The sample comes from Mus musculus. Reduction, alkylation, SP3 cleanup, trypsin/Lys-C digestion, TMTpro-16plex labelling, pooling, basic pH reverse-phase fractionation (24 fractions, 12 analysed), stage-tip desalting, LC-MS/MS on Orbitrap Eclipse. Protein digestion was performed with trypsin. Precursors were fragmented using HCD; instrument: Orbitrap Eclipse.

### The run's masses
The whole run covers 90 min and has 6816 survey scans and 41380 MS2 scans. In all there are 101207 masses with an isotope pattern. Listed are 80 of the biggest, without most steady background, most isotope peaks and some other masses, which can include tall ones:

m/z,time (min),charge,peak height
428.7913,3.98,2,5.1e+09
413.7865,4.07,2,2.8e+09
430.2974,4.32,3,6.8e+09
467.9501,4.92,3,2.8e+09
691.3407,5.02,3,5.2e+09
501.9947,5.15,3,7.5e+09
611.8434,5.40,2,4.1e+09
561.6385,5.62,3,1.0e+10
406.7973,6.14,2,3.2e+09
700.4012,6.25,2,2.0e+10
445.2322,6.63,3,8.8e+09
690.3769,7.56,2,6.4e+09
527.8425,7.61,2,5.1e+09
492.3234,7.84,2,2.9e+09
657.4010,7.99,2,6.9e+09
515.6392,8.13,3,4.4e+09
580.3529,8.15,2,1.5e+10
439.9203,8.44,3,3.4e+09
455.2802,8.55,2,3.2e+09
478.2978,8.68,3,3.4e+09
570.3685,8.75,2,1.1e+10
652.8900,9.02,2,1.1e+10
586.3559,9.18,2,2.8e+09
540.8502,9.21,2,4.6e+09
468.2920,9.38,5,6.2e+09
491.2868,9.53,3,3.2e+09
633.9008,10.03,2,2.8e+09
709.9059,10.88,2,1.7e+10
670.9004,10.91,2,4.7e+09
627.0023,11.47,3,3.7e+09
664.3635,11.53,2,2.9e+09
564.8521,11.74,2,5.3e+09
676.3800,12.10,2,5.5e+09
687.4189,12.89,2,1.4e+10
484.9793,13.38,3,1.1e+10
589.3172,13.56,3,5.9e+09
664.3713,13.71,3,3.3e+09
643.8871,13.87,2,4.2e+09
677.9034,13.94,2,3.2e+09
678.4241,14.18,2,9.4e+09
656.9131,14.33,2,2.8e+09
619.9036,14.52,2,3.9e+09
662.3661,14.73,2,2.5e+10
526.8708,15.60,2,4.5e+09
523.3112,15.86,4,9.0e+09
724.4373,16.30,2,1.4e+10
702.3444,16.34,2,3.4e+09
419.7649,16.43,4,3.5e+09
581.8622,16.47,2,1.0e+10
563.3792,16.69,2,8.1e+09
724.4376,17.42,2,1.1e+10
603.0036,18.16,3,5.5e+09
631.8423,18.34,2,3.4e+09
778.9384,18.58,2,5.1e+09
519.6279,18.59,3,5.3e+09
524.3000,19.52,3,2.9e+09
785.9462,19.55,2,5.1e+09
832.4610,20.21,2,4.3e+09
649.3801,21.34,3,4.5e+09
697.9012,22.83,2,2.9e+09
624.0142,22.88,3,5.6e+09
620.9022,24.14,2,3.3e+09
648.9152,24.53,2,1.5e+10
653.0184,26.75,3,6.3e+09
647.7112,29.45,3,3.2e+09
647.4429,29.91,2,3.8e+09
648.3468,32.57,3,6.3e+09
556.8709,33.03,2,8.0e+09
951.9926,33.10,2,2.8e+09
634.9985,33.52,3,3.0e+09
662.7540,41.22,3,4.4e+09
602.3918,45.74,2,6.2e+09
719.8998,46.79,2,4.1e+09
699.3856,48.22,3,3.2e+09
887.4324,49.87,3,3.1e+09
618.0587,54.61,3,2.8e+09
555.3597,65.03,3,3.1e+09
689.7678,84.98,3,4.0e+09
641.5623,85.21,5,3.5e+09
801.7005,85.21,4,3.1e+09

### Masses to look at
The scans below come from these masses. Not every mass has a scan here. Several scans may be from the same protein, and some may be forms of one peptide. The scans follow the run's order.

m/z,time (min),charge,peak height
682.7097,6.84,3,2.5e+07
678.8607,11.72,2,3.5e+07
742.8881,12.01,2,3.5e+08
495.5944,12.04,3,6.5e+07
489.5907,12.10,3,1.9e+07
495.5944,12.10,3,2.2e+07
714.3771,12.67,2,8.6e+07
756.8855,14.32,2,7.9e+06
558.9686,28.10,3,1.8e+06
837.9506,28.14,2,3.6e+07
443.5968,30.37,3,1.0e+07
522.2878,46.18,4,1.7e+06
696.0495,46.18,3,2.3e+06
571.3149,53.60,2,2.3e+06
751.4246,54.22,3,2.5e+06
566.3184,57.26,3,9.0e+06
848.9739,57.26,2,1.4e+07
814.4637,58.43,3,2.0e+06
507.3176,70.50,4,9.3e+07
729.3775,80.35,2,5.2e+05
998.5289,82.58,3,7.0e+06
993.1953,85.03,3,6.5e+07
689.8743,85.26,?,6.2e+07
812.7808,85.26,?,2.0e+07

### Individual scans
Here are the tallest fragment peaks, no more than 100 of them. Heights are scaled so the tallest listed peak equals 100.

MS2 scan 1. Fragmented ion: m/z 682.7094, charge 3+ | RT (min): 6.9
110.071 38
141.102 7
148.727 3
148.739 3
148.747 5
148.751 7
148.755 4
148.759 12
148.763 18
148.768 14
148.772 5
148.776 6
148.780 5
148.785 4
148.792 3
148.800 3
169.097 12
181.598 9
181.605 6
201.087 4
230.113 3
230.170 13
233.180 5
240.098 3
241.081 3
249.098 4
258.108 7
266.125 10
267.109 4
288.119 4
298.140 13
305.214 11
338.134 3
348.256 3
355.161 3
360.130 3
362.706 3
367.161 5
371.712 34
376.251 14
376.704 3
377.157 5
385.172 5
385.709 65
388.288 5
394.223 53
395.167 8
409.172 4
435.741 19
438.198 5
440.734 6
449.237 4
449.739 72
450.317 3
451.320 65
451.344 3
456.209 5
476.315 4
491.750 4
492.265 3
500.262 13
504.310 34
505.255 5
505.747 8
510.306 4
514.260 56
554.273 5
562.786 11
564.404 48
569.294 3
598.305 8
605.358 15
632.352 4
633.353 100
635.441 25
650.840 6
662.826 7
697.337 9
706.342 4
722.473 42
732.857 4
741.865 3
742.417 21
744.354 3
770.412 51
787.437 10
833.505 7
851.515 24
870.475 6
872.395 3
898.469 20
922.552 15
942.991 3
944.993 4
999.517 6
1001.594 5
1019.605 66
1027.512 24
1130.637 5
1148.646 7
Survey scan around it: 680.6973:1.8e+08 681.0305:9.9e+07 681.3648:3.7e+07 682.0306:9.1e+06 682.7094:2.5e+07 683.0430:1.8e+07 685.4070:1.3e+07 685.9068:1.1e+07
What each peak is: 451.320 = y1, 564.404 = y2, 635.441 = y3, 722.473 = y4, 851.515 = y5, 922.552 = y6, 1019.605 = y7, 510.306 = y7²⁺, 1148.646 = y8, 376.251 = b1, 504.310 = b2, 633.353 = b3, 770.412 = b4, 385.709 = b4²⁺, 898.469 = b5, 449.739 = b5²⁺, 1027.512 = b6, 514.260 = b6²⁺, 562.786 = b7²⁺, 598.305 = b8²⁺, 662.826 = b9²⁺, 706.342 = b10²⁺, 741.865 = b11²⁺, 833.505 = y5-H2O, 1001.594 = y7-H2O, 1130.637 = y8-H2O, 376.704 = b4-H2O²⁺, 440.734 = b5-H2O²⁺, 505.255 = b6-H2O²⁺, 505.747 = b6-NH3²⁺, 554.273 = b7-NH3²⁺, 697.337 = b10-H2O²⁺, 732.857 = b11-H2O²⁺, 348.256 = a1, 476.315 = a2, 605.358 = a3, 742.417 = a4, 870.475 = a5, 999.517 = a6, 141.102 = internal PA-CO, 169.097 = internal PA, 201.087 = internal AE, 230.113 = internal QE-CO, 240.098 = internal QE-H2O, 249.098 = internal EH-H2O, 258.108 = internal QE, 266.125 = internal HQ, 267.109 = internal EH, 288.119 = internal AES, 298.140 = internal EPA, 355.161 = internal QEP, 377.157 = internal QEH-H2O, 385.172 = internal PAES, 395.167 = internal QEH, 456.209 = internal PAESA, 569.294 = internal PAESAL, 110.071 = H immonium, 305.214 = tag ion
Shortlist:
1. (tmtpro)-AQEHQEPAESALK(tmtpro) [99%]
Protein: Ubiquinone biosynthesis O-methyltransferase, mitochondrial (Coq3, Q8BMS4)

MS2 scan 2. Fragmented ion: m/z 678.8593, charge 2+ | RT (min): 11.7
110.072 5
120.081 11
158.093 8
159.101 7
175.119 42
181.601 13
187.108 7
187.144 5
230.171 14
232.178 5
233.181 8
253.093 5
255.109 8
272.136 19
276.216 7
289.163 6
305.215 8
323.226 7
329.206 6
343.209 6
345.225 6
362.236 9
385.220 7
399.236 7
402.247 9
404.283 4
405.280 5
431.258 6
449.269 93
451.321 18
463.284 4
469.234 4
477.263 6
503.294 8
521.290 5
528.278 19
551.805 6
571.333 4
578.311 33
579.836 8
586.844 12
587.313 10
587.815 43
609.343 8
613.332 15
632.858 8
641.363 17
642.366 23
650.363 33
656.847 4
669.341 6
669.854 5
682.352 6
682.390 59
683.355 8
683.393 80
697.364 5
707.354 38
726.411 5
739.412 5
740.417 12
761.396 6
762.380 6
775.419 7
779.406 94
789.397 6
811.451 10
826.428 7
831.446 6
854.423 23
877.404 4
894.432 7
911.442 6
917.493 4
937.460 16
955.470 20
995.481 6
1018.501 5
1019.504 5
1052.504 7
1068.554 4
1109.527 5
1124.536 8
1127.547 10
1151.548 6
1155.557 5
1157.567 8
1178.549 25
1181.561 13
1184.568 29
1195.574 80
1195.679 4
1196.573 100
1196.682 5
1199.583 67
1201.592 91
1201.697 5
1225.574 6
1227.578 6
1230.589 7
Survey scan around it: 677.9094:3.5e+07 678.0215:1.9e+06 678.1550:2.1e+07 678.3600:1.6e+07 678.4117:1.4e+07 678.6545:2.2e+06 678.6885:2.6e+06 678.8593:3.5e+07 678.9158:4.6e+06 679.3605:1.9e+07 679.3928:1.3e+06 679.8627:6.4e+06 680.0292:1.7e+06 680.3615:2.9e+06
What each peak is: 175.119 = y1, 289.163 = y2, 402.247 = y3, 503.294 = y4, 650.363 = y5, 779.406 = y6, 894.432 = y7, 995.481 = y8, 362.236 = b1, 463.284 = b2, 578.311 = b3, 707.354 = b4, 854.423 = b5, 955.470 = b6, 1068.554 = b7, 158.093 = y1-NH3, 272.136 = y2-NH3, 385.220 = y3-NH3, 761.396 = y6-H2O, 762.380 = y6-NH3, 877.404 = y7-NH3, 937.460 = b6-H2O, 826.428 = a5, 669.854 = p-H2O²⁺, 120.081 = F immonium, 305.215 = tag ion
Shortlist:
1. (tmtpro)-GTDEFTLNR [99%]
Protein: Annexin A3 (Anxa3, O35639)

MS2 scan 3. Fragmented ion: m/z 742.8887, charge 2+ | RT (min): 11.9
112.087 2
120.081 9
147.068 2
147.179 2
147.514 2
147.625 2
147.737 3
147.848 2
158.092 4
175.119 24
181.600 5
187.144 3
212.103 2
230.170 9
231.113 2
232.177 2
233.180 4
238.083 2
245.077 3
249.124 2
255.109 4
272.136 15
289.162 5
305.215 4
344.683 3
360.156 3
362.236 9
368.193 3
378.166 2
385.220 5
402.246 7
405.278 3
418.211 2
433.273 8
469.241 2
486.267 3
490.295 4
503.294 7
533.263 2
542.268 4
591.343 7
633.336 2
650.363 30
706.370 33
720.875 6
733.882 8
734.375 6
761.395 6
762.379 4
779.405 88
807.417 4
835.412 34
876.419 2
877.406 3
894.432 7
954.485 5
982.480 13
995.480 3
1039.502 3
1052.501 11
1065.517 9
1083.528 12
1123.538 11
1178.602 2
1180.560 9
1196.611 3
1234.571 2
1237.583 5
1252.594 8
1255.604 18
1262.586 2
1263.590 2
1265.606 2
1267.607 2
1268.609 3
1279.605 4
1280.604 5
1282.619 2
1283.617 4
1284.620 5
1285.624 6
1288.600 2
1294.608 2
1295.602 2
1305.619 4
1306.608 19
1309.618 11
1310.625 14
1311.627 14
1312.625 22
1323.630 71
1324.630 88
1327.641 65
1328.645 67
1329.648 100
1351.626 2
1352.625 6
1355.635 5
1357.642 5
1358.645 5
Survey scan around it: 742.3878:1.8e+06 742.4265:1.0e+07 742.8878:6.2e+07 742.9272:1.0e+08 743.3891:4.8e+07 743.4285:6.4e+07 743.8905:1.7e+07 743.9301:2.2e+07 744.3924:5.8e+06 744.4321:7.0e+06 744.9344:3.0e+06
Relative to scan 2, this peptide measures about 128.06 Da heavier. Recurring here: that scan's y1, y2, y3, y4, y5, y6, y7 and y8. Shifted by that mass: that scan's b2 to 591.343 (b4 here), b3 to 706.370 (b5 here), b4 to 835.412 (b6 here), b5 to 982.480 (b7 here), b6 to 1083.528 (b8 here).
What each peak is: 175.119 = y1, 289.162 = y2, 402.246 = y3, 503.294 = y4, 650.363 = y5, 779.405 = y6, 894.432 = y7, 995.480 = y8, 1052.501 = y9, 1123.538 = y10, 362.236 = b1, 433.273 = b2, 490.295 = b3, 591.343 = b4, 706.370 = b5, 835.412 = b6, 982.480 = b7, 1083.528 = b8, 1196.611 = b9, 158.092 = y1-NH3, 272.136 = y2-NH3, 385.220 = y3-NH3, 486.267 = y4-NH3, 633.336 = y5-NH3, 761.395 = y6-H2O, 762.379 = y6-NH3, 876.419 = y7-H2O, 877.406 = y7-NH3, 1065.517 = b8-H2O, 1178.602 = b9-H2O, 405.278 = a2, 807.417 = a6, 954.485 = a7, 733.882 = p-H2O²⁺, 734.375 = p-NH3²⁺, 360.156 = internal EFT-H2O, 378.166 = internal EFT, 112.087 = R-NH3 immonium, 120.081 = F immonium, 305.215 = tag ion
Shortlist:
1. (tmtpro)-GAGTDEFTLNR [99%]
Protein: Annexin A3 (Anxa3, O35639)

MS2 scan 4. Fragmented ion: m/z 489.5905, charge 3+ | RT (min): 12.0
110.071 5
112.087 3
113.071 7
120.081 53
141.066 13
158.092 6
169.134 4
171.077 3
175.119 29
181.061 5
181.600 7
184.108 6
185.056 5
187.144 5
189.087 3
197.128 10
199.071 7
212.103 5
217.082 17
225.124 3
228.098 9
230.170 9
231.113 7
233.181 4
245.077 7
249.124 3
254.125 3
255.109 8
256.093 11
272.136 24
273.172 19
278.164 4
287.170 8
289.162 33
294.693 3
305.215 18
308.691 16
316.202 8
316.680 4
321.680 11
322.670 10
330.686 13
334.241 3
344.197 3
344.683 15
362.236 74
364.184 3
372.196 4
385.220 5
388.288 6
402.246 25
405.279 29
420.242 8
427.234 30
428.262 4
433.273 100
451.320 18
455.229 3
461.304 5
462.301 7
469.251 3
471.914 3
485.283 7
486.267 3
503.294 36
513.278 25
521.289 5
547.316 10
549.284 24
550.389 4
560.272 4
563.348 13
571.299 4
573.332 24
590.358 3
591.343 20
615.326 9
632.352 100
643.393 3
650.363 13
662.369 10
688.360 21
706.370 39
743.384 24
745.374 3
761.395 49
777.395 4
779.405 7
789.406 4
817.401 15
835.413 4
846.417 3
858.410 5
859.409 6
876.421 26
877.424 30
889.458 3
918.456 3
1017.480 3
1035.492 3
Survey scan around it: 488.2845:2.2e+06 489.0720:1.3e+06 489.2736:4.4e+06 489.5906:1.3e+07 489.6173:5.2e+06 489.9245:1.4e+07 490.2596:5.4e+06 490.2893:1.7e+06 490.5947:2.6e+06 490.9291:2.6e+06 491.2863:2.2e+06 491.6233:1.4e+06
What each peak is: 175.119 = y1, 289.162 = y2, 402.246 = y3, 485.283 = y4, 632.352 = y5, 316.680 = y5²⁺, 761.395 = y6, 876.421 = y7, 362.236 = b1, 433.273 = b2, 591.343 = b4, 706.370 = b5, 835.413 = b6, 158.092 = y1-NH3, 272.136 = y2-NH3, 385.220 = y3-NH3, 615.326 = y5-NH3, 743.384 = y6-H2O, 372.196 = y6-H2O²⁺, 858.410 = y7-H2O, 573.332 = b4-H2O, 688.360 = b5-H2O, 817.401 = b6-H2O, 334.241 = a1, 405.279 = a2, 462.301 = a3, 563.348 = a4, 169.134 = internal T(-h2o)L-CO, 189.087 = internal TD-CO, 197.128 = internal T(-h2o)L, 199.071 = internal TD-H2O, 217.082 = internal TD, 231.113 = internal FT(-h2o), 245.077 = internal DE, 344.197 = internal FT(-h2o)L, 112.087 = R-NH3 immonium, 120.081 = F immonium, 305.215 = tag ion
Shortlist:
1. (tmtpro)-GAGTDEFT(-h2o)LNR [30%]
2. (tmtpro)-GAGTDE(-h2o)FTLNR [15%]
Protein: Annexin A3 (Anxa3, O35639), if the peptide is right

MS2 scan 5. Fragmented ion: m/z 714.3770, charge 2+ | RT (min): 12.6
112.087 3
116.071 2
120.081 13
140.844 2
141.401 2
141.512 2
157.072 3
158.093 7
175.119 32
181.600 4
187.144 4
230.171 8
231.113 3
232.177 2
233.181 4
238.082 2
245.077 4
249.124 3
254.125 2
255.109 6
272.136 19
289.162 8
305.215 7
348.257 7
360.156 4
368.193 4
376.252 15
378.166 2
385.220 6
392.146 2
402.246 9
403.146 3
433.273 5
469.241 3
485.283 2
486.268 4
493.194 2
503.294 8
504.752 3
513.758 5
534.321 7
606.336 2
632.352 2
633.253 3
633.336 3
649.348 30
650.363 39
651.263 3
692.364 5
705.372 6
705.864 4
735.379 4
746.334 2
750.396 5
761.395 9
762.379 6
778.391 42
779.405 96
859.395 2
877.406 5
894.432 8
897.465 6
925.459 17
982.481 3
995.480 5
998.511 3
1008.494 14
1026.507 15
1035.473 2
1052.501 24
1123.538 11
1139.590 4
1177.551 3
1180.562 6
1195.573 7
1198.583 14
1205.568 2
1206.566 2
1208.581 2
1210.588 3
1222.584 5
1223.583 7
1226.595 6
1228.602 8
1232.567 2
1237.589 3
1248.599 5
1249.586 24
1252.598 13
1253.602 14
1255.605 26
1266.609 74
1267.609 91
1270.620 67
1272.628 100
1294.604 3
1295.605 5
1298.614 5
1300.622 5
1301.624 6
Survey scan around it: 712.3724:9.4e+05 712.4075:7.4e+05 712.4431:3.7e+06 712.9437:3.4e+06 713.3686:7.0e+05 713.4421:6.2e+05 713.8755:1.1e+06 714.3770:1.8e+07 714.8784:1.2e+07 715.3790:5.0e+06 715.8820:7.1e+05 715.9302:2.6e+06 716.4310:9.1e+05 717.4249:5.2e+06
Against scan 3, the neutral mass is about 57.02 Da lighter. Shared peaks include scan 3's y2, y3, y4, y5, y6, y7, y8 and y9. Shifted by that mass: that scan's b2 to 376.252 (b1 here), b3 to 433.273 (b2 here), b4 to 534.321 (b3 here), b5 to 649.348 (b4 here), b6 to 778.391 (b5 here).
What each peak is: 175.119 = y1, 289.162 = y2, 402.246 = y3, 503.294 = y4, 650.363 = y5, 779.405 = y6, 894.432 = y7, 995.480 = y8, 1052.501 = y9, 376.252 = b1, 433.273 = b2, 534.321 = b3, 649.348 = b4, 778.391 = b5, 925.459 = b6, 1026.507 = b7, 1139.590 = b8, 158.093 = y1-NH3, 272.136 = y2-NH3, 385.220 = y3-NH3, 485.283 = y4-H2O, 486.268 = y4-NH3, 632.352 = y5-H2O, 633.336 = y5-NH3, 761.395 = y6-H2O, 762.379 = y6-NH3, 877.406 = y7-NH3, 1035.473 = y9-NH3, 1008.494 = b7-H2O, 348.257 = a1, 750.396 = a5, 897.465 = a6, 998.511 = a7, 705.372 = p-H2O²⁺, 705.864 = p-NH3²⁺, 231.113 = internal FT-H2O, 245.077 = internal DE, 249.124 = internal FT, 360.156 = internal EFT-H2O, 378.166 = internal EFT, 392.146 = internal DEF, 403.146 = internal GTDE, 493.194 = internal TDEF, 112.087 = R-NH3 immonium, 120.081 = F immonium, 305.215 = tag ion
Shortlist:
1. (tmtpro)-AGTDEFTLNR [99%]
Protein: Annexin A3 (Anxa3, O35639)

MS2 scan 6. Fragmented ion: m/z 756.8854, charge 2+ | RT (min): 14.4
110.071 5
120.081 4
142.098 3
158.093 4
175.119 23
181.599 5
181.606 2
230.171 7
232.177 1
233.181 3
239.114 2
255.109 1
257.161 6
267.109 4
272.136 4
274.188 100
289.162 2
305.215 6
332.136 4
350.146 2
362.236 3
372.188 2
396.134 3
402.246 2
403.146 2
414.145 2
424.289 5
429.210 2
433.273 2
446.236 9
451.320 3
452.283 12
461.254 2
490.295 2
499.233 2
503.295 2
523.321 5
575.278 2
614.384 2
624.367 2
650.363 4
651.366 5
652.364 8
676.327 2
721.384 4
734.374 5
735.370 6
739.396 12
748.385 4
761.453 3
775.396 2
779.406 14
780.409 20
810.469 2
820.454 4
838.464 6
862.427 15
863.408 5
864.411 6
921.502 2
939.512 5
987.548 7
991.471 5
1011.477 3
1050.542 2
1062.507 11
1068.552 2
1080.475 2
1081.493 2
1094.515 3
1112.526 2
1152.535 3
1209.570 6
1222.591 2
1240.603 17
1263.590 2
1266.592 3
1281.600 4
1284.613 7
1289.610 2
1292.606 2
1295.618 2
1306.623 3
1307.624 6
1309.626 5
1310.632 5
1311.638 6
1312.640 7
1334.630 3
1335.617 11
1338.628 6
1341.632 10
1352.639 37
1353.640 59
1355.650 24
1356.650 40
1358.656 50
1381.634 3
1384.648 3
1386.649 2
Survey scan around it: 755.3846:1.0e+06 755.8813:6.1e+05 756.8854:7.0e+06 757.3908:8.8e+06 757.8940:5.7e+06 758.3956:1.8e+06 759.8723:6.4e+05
What each peak is: 175.119 = y1, 289.162 = y2, 402.246 = y3, 503.295 = y4, 650.363 = y5, 779.406 = y6, 362.236 = b1, 433.273 = b2, 490.295 = b3, 863.408 = b6, 158.093 = y1-NH3, 272.136 = y2-NH3, 120.081 = F immonium, 305.215 = tag ion
Shortlist:
1. (tmtpro)-GAGT(fo)DEFTLNR [40%]
Protein: Annexin A3 (Anxa3, O35639), if the peptide is right

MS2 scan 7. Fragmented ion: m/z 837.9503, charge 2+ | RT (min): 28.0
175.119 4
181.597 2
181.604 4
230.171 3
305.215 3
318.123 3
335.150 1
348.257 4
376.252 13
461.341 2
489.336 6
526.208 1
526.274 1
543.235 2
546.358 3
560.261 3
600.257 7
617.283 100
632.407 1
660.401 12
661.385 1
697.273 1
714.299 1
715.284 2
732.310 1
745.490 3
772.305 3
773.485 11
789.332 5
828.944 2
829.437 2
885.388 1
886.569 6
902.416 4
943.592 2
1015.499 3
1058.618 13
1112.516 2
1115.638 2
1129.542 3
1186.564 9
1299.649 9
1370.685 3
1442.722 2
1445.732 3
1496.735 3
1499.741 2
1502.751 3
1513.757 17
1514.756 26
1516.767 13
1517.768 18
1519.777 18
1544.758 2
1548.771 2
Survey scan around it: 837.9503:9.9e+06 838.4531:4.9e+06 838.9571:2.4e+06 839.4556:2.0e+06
What each peak is: 175.119 = y1, 335.150 = y2, 560.261 = y4, 617.283 = y5, 732.310 = y6, 789.332 = y7, 902.416 = y8, 1015.499 = y9, 1129.542 = y10, 1186.564 = y11, 1299.649 = y12, 376.252 = b1, 489.336 = b2, 546.358 = b3, 660.401 = b4, 773.485 = b5, 886.569 = b6, 943.592 = b7, 1058.618 = b8, 1115.638 = b9, 318.123 = y2-NH3, 543.235 = y4-NH3, 600.257 = y5-NH3, 714.299 = y6-H2O, 715.284 = y6-NH3, 772.305 = y7-NH3, 885.388 = y8-NH3, 1112.516 = y10-NH3, 348.257 = a1, 461.341 = a2, 632.407 = a4, 745.490 = a5, 828.944 = p-H2O²⁺, 829.437 = p-NH3²⁺, 305.215 = tag ion
Shortlist:
1. (tmtpro)-ALGNIIGDGPQC(cam)R [99%]
Protein: Importin subunit alpha-3 (Kpna4, O35343) (or a close relative)

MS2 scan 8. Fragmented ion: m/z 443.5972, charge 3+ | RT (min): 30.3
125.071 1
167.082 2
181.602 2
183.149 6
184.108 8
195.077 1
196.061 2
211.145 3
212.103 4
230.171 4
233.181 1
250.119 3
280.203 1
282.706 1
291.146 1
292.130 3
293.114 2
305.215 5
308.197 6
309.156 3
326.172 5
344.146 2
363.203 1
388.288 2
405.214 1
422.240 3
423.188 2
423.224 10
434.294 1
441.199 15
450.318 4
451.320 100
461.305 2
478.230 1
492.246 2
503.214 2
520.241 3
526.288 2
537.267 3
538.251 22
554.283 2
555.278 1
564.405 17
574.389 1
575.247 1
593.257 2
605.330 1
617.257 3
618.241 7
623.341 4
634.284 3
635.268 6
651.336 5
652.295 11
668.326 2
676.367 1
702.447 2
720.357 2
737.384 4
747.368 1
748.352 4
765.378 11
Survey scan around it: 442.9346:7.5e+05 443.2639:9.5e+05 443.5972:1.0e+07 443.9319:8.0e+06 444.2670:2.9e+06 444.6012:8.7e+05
What each peak is: 451.320 = y1, 564.405 = y2, 282.706 = y2²⁺, 212.103 = b2, 309.156 = b3, 422.240 = b4, 537.267 = b5, 652.295 = b6, 765.378 = b7, 434.294 = y1-NH3, 195.077 = b2-NH3, 291.146 = b3-H2O, 292.130 = b3-NH3, 405.214 = b4-NH3, 520.241 = b5-NH3, 634.284 = b6-H2O, 635.268 = b6-NH3, 747.368 = b7-H2O, 748.352 = b7-NH3, 184.108 = a2, 737.384 = a7, 183.149 = internal PI-CO, 211.145 = internal PI, 308.197 = internal PPI, 326.172 = internal PID, 344.146 = internal IDD, 423.224 = internal PPID, 441.199 = internal PIDD, 538.251 = internal PPIDD, 554.283 = internal PIDDL, 651.336 = internal PPIDDL, 305.215 = tag ion
Shortlist:
1. NPPIDDLIK(tmtpro) [99%]
Protein: Importin subunit alpha-3 (Kpna4, O35343) (or a close relative)

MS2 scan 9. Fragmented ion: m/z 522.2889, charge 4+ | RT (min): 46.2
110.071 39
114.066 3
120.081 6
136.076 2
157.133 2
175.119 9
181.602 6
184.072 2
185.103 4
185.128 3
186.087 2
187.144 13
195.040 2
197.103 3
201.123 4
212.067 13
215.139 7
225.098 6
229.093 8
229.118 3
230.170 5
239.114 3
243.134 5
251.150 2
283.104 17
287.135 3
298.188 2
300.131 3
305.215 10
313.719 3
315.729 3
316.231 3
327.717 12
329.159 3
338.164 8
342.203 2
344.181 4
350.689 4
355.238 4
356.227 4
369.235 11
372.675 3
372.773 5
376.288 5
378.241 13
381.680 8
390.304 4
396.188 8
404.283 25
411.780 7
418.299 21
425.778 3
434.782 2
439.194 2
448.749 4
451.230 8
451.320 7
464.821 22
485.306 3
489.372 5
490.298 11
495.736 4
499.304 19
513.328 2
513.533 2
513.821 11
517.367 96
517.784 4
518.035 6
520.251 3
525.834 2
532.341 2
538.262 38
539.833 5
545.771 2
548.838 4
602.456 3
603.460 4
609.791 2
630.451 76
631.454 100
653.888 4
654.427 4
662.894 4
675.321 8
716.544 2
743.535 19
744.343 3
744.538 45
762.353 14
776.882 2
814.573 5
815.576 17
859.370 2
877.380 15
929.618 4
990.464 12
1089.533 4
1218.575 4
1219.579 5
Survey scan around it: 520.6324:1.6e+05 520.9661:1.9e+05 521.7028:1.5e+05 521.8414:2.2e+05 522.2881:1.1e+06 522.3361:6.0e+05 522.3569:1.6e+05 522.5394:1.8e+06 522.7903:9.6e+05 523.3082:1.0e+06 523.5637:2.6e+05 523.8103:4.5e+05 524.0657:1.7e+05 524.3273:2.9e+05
What each peak is: 175.119 = y1, 451.230 = y3, 538.262 = y4, 675.321 = y5, 338.164 = y5²⁺, 762.353 = y6, 381.680 = y6²⁺, 877.380 = y7, 439.194 = y7²⁺, 990.464 = y8, 495.736 = y8²⁺, 1089.533 = y9, 1218.575 = y10, 609.791 = y10²⁺, 404.283 = b1, 517.367 = b2, 654.427 = b3, 327.717 = b3²⁺, 378.241 = b4²⁺, 434.782 = b5²⁺, 499.304 = b6²⁺, 548.838 = b7²⁺, 662.894 = b9²⁺, 287.135 = y2-NH3, 520.251 = y4-H2O, 329.159 = y5-H2O²⁺, 744.343 = y6-H2O, 372.675 = y6-H2O²⁺, 859.370 = y7-H2O, 369.235 = b4-H2O²⁺, 425.778 = b5-H2O²⁺, 490.298 = b6-H2O²⁺, 539.833 = b7-H2O²⁺, 653.888 = b9-H2O²⁺, 376.288 = a1, 489.372 = a2, 517.784 = p-H2O⁴⁺, 518.035 = p-NH3⁴⁺, 187.144 = internal TL-CO, 197.103 = internal SH-CO, 201.123 = internal EV-CO, 215.139 = internal TL, 225.098 = internal SH, 229.118 = internal EV, 239.114 = internal HT, 243.134 = internal LE, 251.150 = internal LH, 342.203 = internal LEV, 344.181 = internal TLE, 110.071 = H immonium, 120.081 = F immonium, 305.215 = tag ion, 1219.579 = y10 13C
Shortlist:
1. (tmtpro)-VLHTLEVLDSHSFER [99%]
Protein: Mediator of RNA polymerase II transcription subunit 12 (Med12, A2AGH6)

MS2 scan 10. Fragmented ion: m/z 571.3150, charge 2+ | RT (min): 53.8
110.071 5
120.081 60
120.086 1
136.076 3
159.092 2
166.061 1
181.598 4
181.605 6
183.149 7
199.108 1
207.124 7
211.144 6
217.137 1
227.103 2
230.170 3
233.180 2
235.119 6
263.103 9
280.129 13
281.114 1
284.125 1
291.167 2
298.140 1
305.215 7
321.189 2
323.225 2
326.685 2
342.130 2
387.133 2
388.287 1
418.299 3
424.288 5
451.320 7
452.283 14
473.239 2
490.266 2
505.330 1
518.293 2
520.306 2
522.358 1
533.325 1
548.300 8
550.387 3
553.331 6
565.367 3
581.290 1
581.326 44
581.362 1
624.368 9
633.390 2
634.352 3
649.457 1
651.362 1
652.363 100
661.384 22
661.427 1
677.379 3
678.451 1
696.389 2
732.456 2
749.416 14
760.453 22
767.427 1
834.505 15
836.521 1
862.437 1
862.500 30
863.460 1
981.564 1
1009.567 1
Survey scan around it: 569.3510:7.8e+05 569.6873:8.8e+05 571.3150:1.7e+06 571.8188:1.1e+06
What each peak is: 280.129 = y2, 490.266 = y4, 452.283 = b1, 581.326 = b2, 652.363 = b3, 749.416 = b4, 862.500 = b5, 1009.567 = b6, 263.103 = y2-NH3, 473.239 = y4-NH3, 634.352 = b3-H2O, 424.288 = a1, 553.331 = a2, 624.368 = a3, 834.505 = a5, 183.149 = internal PL-CO, 211.144 = internal PL, 298.140 = internal EAP, 120.081 = F immonium, 305.215 = tag ion
Shortlist:
1. (tmtpro)-FEAPLFN [98%]
Protein: NADH-ubiquinone oxidoreductase 75 kDa subunit, mitochondrial (Ndufs1, Q91VD9)

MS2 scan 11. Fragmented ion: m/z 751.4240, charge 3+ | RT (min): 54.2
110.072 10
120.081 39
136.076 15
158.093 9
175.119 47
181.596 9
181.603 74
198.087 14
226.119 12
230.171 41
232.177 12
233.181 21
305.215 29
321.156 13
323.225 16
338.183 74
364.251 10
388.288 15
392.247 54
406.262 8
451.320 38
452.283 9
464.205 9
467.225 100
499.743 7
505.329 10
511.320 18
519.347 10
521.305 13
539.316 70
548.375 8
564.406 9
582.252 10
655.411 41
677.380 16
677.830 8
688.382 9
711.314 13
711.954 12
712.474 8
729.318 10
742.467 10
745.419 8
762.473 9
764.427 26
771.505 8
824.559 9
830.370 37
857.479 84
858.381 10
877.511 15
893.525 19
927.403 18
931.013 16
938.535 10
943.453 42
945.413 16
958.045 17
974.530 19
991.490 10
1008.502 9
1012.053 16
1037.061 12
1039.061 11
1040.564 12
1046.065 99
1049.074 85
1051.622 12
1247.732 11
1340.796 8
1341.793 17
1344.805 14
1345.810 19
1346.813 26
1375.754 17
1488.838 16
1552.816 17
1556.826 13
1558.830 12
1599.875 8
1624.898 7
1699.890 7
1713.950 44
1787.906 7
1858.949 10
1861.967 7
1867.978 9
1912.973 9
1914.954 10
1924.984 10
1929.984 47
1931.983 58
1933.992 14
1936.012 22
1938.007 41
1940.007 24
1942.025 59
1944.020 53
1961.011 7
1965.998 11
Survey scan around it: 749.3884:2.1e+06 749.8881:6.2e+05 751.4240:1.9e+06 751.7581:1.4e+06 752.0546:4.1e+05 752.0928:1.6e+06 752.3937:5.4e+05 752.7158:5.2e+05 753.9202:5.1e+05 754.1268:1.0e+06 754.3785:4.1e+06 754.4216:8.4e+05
What each peak is: 175.119 = y1, 338.183 = y2, 467.225 = y3, 582.252 = y4, 729.318 = y5, 830.370 = y6, 943.453 = y7, 1375.754 = y8, 688.382 = y8²⁺, 1488.838 = y9, 1713.950 = y11, 857.479 = y11²⁺, 931.013 = y12²⁺, 392.247 = b1, 539.316 = b2, 764.427 = b4, 877.511 = b5, 655.411 = b6²⁺, 711.954 = b7²⁺, 762.473 = b8²⁺, 893.525 = b10²⁺, 958.045 = b11²⁺, 158.093 = y1-NH3, 321.156 = y2-NH3, 711.314 = y5-H2O, 1599.875 = y10-NH3, 521.305 = b2-H2O, 364.251 = a1, 511.320 = a2, 745.419 = p-H2O³⁺, 226.119 = internal PQ, 771.505 = internal PQLK(tmtpro), 120.081 = F immonium, 136.076 = Y immonium, 305.215 = tag ion
Shortlist:
1. (tmtpro)-SFPQLK(tmtpro)LTFDEYR [99%]
Protein: Annexin A3 (Anxa3, O35639)

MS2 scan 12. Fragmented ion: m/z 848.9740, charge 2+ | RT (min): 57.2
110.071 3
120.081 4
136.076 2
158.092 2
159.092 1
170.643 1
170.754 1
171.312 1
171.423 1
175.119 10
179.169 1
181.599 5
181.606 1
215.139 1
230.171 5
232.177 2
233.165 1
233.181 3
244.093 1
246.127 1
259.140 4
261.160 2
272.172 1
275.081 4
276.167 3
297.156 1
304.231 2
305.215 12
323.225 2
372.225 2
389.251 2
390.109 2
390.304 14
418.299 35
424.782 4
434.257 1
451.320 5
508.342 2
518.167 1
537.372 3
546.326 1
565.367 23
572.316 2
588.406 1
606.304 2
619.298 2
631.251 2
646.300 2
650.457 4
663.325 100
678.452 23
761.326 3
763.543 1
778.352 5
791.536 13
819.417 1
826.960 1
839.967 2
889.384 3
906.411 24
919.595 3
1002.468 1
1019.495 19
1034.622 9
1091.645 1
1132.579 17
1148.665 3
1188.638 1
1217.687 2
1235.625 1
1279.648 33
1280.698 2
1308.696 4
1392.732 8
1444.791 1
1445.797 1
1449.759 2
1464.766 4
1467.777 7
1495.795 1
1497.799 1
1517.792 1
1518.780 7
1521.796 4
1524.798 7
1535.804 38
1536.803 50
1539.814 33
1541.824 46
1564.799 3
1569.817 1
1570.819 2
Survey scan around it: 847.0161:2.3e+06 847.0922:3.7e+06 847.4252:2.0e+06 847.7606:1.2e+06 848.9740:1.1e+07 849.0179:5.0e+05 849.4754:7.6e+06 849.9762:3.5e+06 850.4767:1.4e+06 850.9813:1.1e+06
What each peak is: 175.119 = y1, 276.167 = y2, 389.251 = y3, 606.304 = y5, 663.325 = y6, 778.352 = y7, 906.411 = y9, 1019.495 = y10, 1132.579 = y11, 1279.648 = y12, 418.299 = b1, 565.367 = b2, 678.452 = b3, 791.536 = b4, 919.595 = b6, 1034.622 = b7, 1091.645 = b8, 1148.665 = b9, 1308.696 = b10, 158.092 = y1-NH3, 259.140 = y2-NH3, 372.225 = y3-NH3, 646.300 = y6-NH3, 761.326 = y7-NH3, 889.384 = y9-NH3, 1002.468 = y10-NH3, 390.304 = a1, 537.372 = a2, 650.457 = a3, 763.543 = a4, 1280.698 = a10, 839.967 = p-H2O²⁺, 215.139 = internal IT, 233.165 = internal FL-CO, 244.093 = internal GAD, 261.160 = internal FL, 275.081 = internal GGC(cam), 390.109 = internal DGGC(cam), 120.081 = F immonium, 305.215 = tag ion
Shortlist:
1. (tmtpro)-LFLLGADGGC(cam)ITR [99%]
Protein: NADH-ubiquinone oxidoreductase 75 kDa subunit, mitochondrial (Ndufs1, Q91VD9)

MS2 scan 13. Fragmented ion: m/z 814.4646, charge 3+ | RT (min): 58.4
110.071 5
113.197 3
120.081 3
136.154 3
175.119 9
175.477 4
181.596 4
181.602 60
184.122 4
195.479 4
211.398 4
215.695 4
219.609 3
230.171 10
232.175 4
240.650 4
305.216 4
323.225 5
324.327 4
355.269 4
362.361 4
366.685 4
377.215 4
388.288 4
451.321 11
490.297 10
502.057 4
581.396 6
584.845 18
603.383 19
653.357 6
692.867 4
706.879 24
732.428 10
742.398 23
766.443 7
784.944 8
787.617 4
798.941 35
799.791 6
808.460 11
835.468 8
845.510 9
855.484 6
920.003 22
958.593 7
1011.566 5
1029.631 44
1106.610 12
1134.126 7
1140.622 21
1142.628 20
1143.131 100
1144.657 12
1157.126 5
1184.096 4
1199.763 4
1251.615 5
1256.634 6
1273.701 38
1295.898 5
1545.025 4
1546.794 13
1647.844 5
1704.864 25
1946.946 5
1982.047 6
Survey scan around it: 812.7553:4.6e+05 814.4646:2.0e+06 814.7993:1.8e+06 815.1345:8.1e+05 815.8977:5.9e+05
What each peak is: 175.119 = y1, 377.215 = y3, 490.297 = y4, 603.383 = y5, 732.428 = y6, 845.510 = y7, 958.593 = y8, 1029.631 = y9, 1144.657 = y10, 1273.701 = y11, 1546.794 = y14, 1647.844 = y15, 1704.864 = y16, 584.845 = b6²⁺, 706.879 = b8²⁺, 742.398 = b9²⁺, 798.941 = b10²⁺, 855.484 = b11²⁺, 920.003 = b12²⁺, 1134.126 = b16²⁺, 808.460 = p-H2O³⁺, 305.216 = tag ion
Shortlist:
1. (tmtpro)-K(tmtpro)GTGTDEDALIEILTTR [99%]
Protein: Annexin A3 (Anxa3, O35639)

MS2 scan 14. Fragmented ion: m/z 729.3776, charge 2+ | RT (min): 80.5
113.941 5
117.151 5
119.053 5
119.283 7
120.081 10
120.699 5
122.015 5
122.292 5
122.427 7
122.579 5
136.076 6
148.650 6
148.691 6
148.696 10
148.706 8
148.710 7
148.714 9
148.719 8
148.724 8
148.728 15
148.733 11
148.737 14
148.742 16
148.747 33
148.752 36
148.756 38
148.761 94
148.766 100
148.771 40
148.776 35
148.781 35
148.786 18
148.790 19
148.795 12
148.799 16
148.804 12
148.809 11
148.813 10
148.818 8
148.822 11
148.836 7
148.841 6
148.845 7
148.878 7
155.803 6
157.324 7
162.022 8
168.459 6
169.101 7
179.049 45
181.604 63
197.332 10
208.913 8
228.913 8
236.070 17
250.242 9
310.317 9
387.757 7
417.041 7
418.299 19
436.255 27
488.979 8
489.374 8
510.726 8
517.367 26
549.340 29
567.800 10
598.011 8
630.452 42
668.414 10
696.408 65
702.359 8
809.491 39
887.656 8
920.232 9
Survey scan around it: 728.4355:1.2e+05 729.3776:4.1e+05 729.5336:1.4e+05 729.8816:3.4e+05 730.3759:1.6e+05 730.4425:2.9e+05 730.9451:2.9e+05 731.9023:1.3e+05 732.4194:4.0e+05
What each peak is: 179.049 = y1, 236.070 = y2, 436.255 = b1, 549.340 = b2, 696.408 = b3, 809.491 = b4, 668.414 = a3, 120.081 = F immonium
Shortlist:
1. (tmtpro)-MLFLLGADGGC(cam) [99%]
Protein: NADH-ubiquinone oxidoreductase 75 kDa subunit, mitochondrial (Ndufs1, Q91VD9)

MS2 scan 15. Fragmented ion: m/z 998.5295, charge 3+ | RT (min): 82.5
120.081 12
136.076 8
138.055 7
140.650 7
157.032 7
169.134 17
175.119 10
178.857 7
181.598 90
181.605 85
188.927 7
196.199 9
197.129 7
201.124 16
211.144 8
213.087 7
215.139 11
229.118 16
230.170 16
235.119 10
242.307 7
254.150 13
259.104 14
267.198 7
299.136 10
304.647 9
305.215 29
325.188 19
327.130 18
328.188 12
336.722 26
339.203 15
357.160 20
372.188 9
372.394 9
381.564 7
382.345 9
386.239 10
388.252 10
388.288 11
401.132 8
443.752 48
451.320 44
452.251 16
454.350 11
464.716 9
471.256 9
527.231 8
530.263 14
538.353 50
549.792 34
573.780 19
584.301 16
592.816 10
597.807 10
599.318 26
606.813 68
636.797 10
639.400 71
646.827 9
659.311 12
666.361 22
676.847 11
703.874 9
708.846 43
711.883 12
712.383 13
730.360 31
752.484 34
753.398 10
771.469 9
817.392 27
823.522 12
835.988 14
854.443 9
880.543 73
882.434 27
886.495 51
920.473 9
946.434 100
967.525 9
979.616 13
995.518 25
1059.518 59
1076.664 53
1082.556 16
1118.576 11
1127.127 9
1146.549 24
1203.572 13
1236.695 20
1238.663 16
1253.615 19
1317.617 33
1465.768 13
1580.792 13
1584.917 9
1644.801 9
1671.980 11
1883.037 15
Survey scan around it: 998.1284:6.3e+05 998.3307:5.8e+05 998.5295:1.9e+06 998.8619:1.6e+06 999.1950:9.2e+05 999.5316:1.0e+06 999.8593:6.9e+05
What each peak is: 451.320 = y1, 538.353 = y2, 639.400 = y3, 752.484 = y4, 823.522 = y5, 880.543 = y6, 979.616 = y7, 1076.664 = y8, 1236.695 = y9, 452.251 = b1, 599.318 = b2, 730.360 = b3, 817.392 = b4, 946.434 = b5, 1059.518 = b6, 1146.549 = b7, 1203.572 = b8, 1317.617 = b9, 1644.801 = b12, 666.361 = b3-CH4SO, 753.398 = b4-CH4SO, 882.434 = b5-CH4SO, 995.518 = b6-CH4SO, 1082.556 = b7-CH4SO, 1253.615 = b9-CH4SO, 1465.768 = b11-CH4SO, 1580.792 = b12-CH4SO, 254.150 = internal PVG, 259.104 = internal SGN, 325.188 = internal PVGA, 328.188 = internal VID, 357.160 = internal C(cam)PV, 372.188 = internal LSGN, 120.081 = F immonium, 305.215 = tag ion
Shortlist:
1. (tmtpro)-M(ox)FMSELSGNVIDIC(cam)PVGALTSK(tmtpro) [99%]
Protein: NADH-ubiquinone oxidoreductase 75 kDa subunit, mitochondrial (Ndufs1, Q91VD9)

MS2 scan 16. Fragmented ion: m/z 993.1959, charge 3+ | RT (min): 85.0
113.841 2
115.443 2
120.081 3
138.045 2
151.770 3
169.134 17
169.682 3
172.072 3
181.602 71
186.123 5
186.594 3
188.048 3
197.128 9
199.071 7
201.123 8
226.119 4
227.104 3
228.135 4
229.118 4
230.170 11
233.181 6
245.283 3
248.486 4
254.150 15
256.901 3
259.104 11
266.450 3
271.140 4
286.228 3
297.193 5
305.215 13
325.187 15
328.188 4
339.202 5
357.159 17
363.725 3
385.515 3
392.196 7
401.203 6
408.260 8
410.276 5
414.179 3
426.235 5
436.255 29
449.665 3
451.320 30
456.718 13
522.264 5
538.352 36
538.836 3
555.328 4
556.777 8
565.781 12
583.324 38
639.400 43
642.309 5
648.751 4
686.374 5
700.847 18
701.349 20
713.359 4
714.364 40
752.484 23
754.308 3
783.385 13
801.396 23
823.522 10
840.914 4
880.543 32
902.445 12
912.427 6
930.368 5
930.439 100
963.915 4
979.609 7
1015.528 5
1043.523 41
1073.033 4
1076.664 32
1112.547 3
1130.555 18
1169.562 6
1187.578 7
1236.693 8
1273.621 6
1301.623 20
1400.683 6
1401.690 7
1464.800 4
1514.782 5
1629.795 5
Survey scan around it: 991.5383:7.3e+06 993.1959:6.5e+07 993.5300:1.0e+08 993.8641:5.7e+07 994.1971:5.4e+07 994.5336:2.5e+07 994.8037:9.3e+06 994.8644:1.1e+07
Compared with scan 15, the neutral mass is about 16.00 Da lighter. Shared peaks include that scan's y2, y3, y4, y5, y6, y7, y8 and y9. Shifted by that mass: that scan's b1 to 436.255, b2 to 583.324, b3 to 714.364, b4 to 801.396, b5 to 930.439.
What each peak is: 451.320 = y1, 538.352 = y2, 639.400 = y3, 752.484 = y4, 823.522 = y5, 880.543 = y6, 979.609 = y7, 1076.664 = y8, 538.836 = y8²⁺, 1236.693 = y9, 1464.800 = y11, 436.255 = b1, 583.324 = b2, 714.364 = b3, 801.396 = b4, 930.439 = b5, 1043.523 = b6, 1130.555 = b7, 1187.578 = b8, 1301.623 = b9, 1400.683 = b10, 783.385 = b4-H2O, 912.427 = b5-H2O, 1112.547 = b7-H2O, 1169.562 = b8-H2O, 408.260 = a1, 555.328 = a2, 686.374 = a3, 902.445 = a5, 1015.528 = a6, 1273.621 = a9, 169.134 = internal PV-CO, 172.072 = internal GN, 197.128 = internal PV, 201.123 = internal LS, 228.135 = internal VGA, 229.118 = internal ID, 254.150 = internal PVG, 259.104 = internal SGN, 271.140 = internal GNV, 325.187 = internal PVGA, 328.188 = internal VID, 357.159 = internal C(cam)PV, 414.179 = internal C(cam)PVG, 120.081 = F immonium, 305.215 = tag ion, 1401.690 = b10 13C
Shortlist:
1. (tmtpro)-MFMSELSGNVIDIC(cam)PVGALTSK(tmtpro) [99%]
Protein: NADH-ubiquinone oxidoreductase 75 kDa subunit, mitochondrial (Ndufs1, Q91VD9)

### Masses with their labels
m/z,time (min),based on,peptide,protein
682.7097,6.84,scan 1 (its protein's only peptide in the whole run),(tmtpro)-AQEHQEPAESALK(tmtpro),Coq3 (rests on one peptide)
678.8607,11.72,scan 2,(tmtpro)-GTDEFTLNR,Anxa3
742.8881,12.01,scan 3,(tmtpro)-GAGTDEFTLNR,Anxa3
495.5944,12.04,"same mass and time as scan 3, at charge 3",(tmtpro)-GAGTDEFTLNR,Anxa3
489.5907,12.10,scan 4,(tmtpro)-GAGTDEFT(-h2o)LNR (only a guess),"Anxa3, if the peptide is right"
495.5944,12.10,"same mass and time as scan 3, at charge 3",(tmtpro)-GAGTDEFTLNR,Anxa3
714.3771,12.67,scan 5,(tmtpro)-AGTDEFTLNR,Anxa3
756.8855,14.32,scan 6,(tmtpro)-GAGT(fo)DEFTLNR (only a guess),"Anxa3, if the peptide is right"
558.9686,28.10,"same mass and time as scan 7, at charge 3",(tmtpro)-ALGNIIGDGPQC(cam)R,Kpna4 (or a close relative)
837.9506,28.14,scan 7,(tmtpro)-ALGNIIGDGPQC(cam)R,Kpna4 (or a close relative)
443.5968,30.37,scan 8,NPPIDDLIK(tmtpro),Kpna4 (or a close relative)
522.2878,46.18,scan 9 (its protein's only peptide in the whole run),(tmtpro)-VLHTLEVLDSHSFER,Med12 (rests on one peptide)
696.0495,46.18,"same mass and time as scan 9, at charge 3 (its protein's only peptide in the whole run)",(tmtpro)-VLHTLEVLDSHSFER,Med12 (rests on one peptide)
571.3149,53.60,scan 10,(tmtpro)-FEAPLFN,Ndufs1
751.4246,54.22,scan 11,(tmtpro)-SFPQLK(tmtpro)LTFDEYR,Anxa3
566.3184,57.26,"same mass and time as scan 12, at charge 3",(tmtpro)-LFLLGADGGC(cam)ITR,Ndufs1
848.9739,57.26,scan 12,(tmtpro)-LFLLGADGGC(cam)ITR,Ndufs1
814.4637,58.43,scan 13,(tmtpro)-K(tmtpro)GTGTDEDALIEILTTR,Anxa3
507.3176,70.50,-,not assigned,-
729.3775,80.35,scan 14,(tmtpro)-MLFLLGADGGC(cam),Ndufs1
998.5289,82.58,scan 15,(tmtpro)-M(ox)FMSELSGNVIDIC(cam)PVGALTSK(tmtpro),Ndufs1
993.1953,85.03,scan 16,(tmtpro)-MFMSELSGNVIDIC(cam)PVGALTSK(tmtpro),Ndufs1
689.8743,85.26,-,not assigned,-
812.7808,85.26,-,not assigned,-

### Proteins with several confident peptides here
- Scans 2, 3, 5, 11 and 13: 5 peptides of Annexin A3 (Anxa3, O35639). These scans cover residues 104-120, 205-217 and 264-274 of its 323 residues. Scans 4 and 6 may belong here too.
- Scans 7 and 8: 2 peptides of Importin subunit alpha-3 (Kpna4, O35343). These scans cover residues 104-112 and 180-192 of its 521 residues. Each could also come from a close relative.
- Scans 10, 12, 14, 15 and 16: 4 peptides of NADH-ubiquinone oxidoreductase 75 kDa subunit, mitochondrial (Ndufs1, Q91VD9). These scans cover residues 213-234, 409-415 and 544-557 of its 727 residues.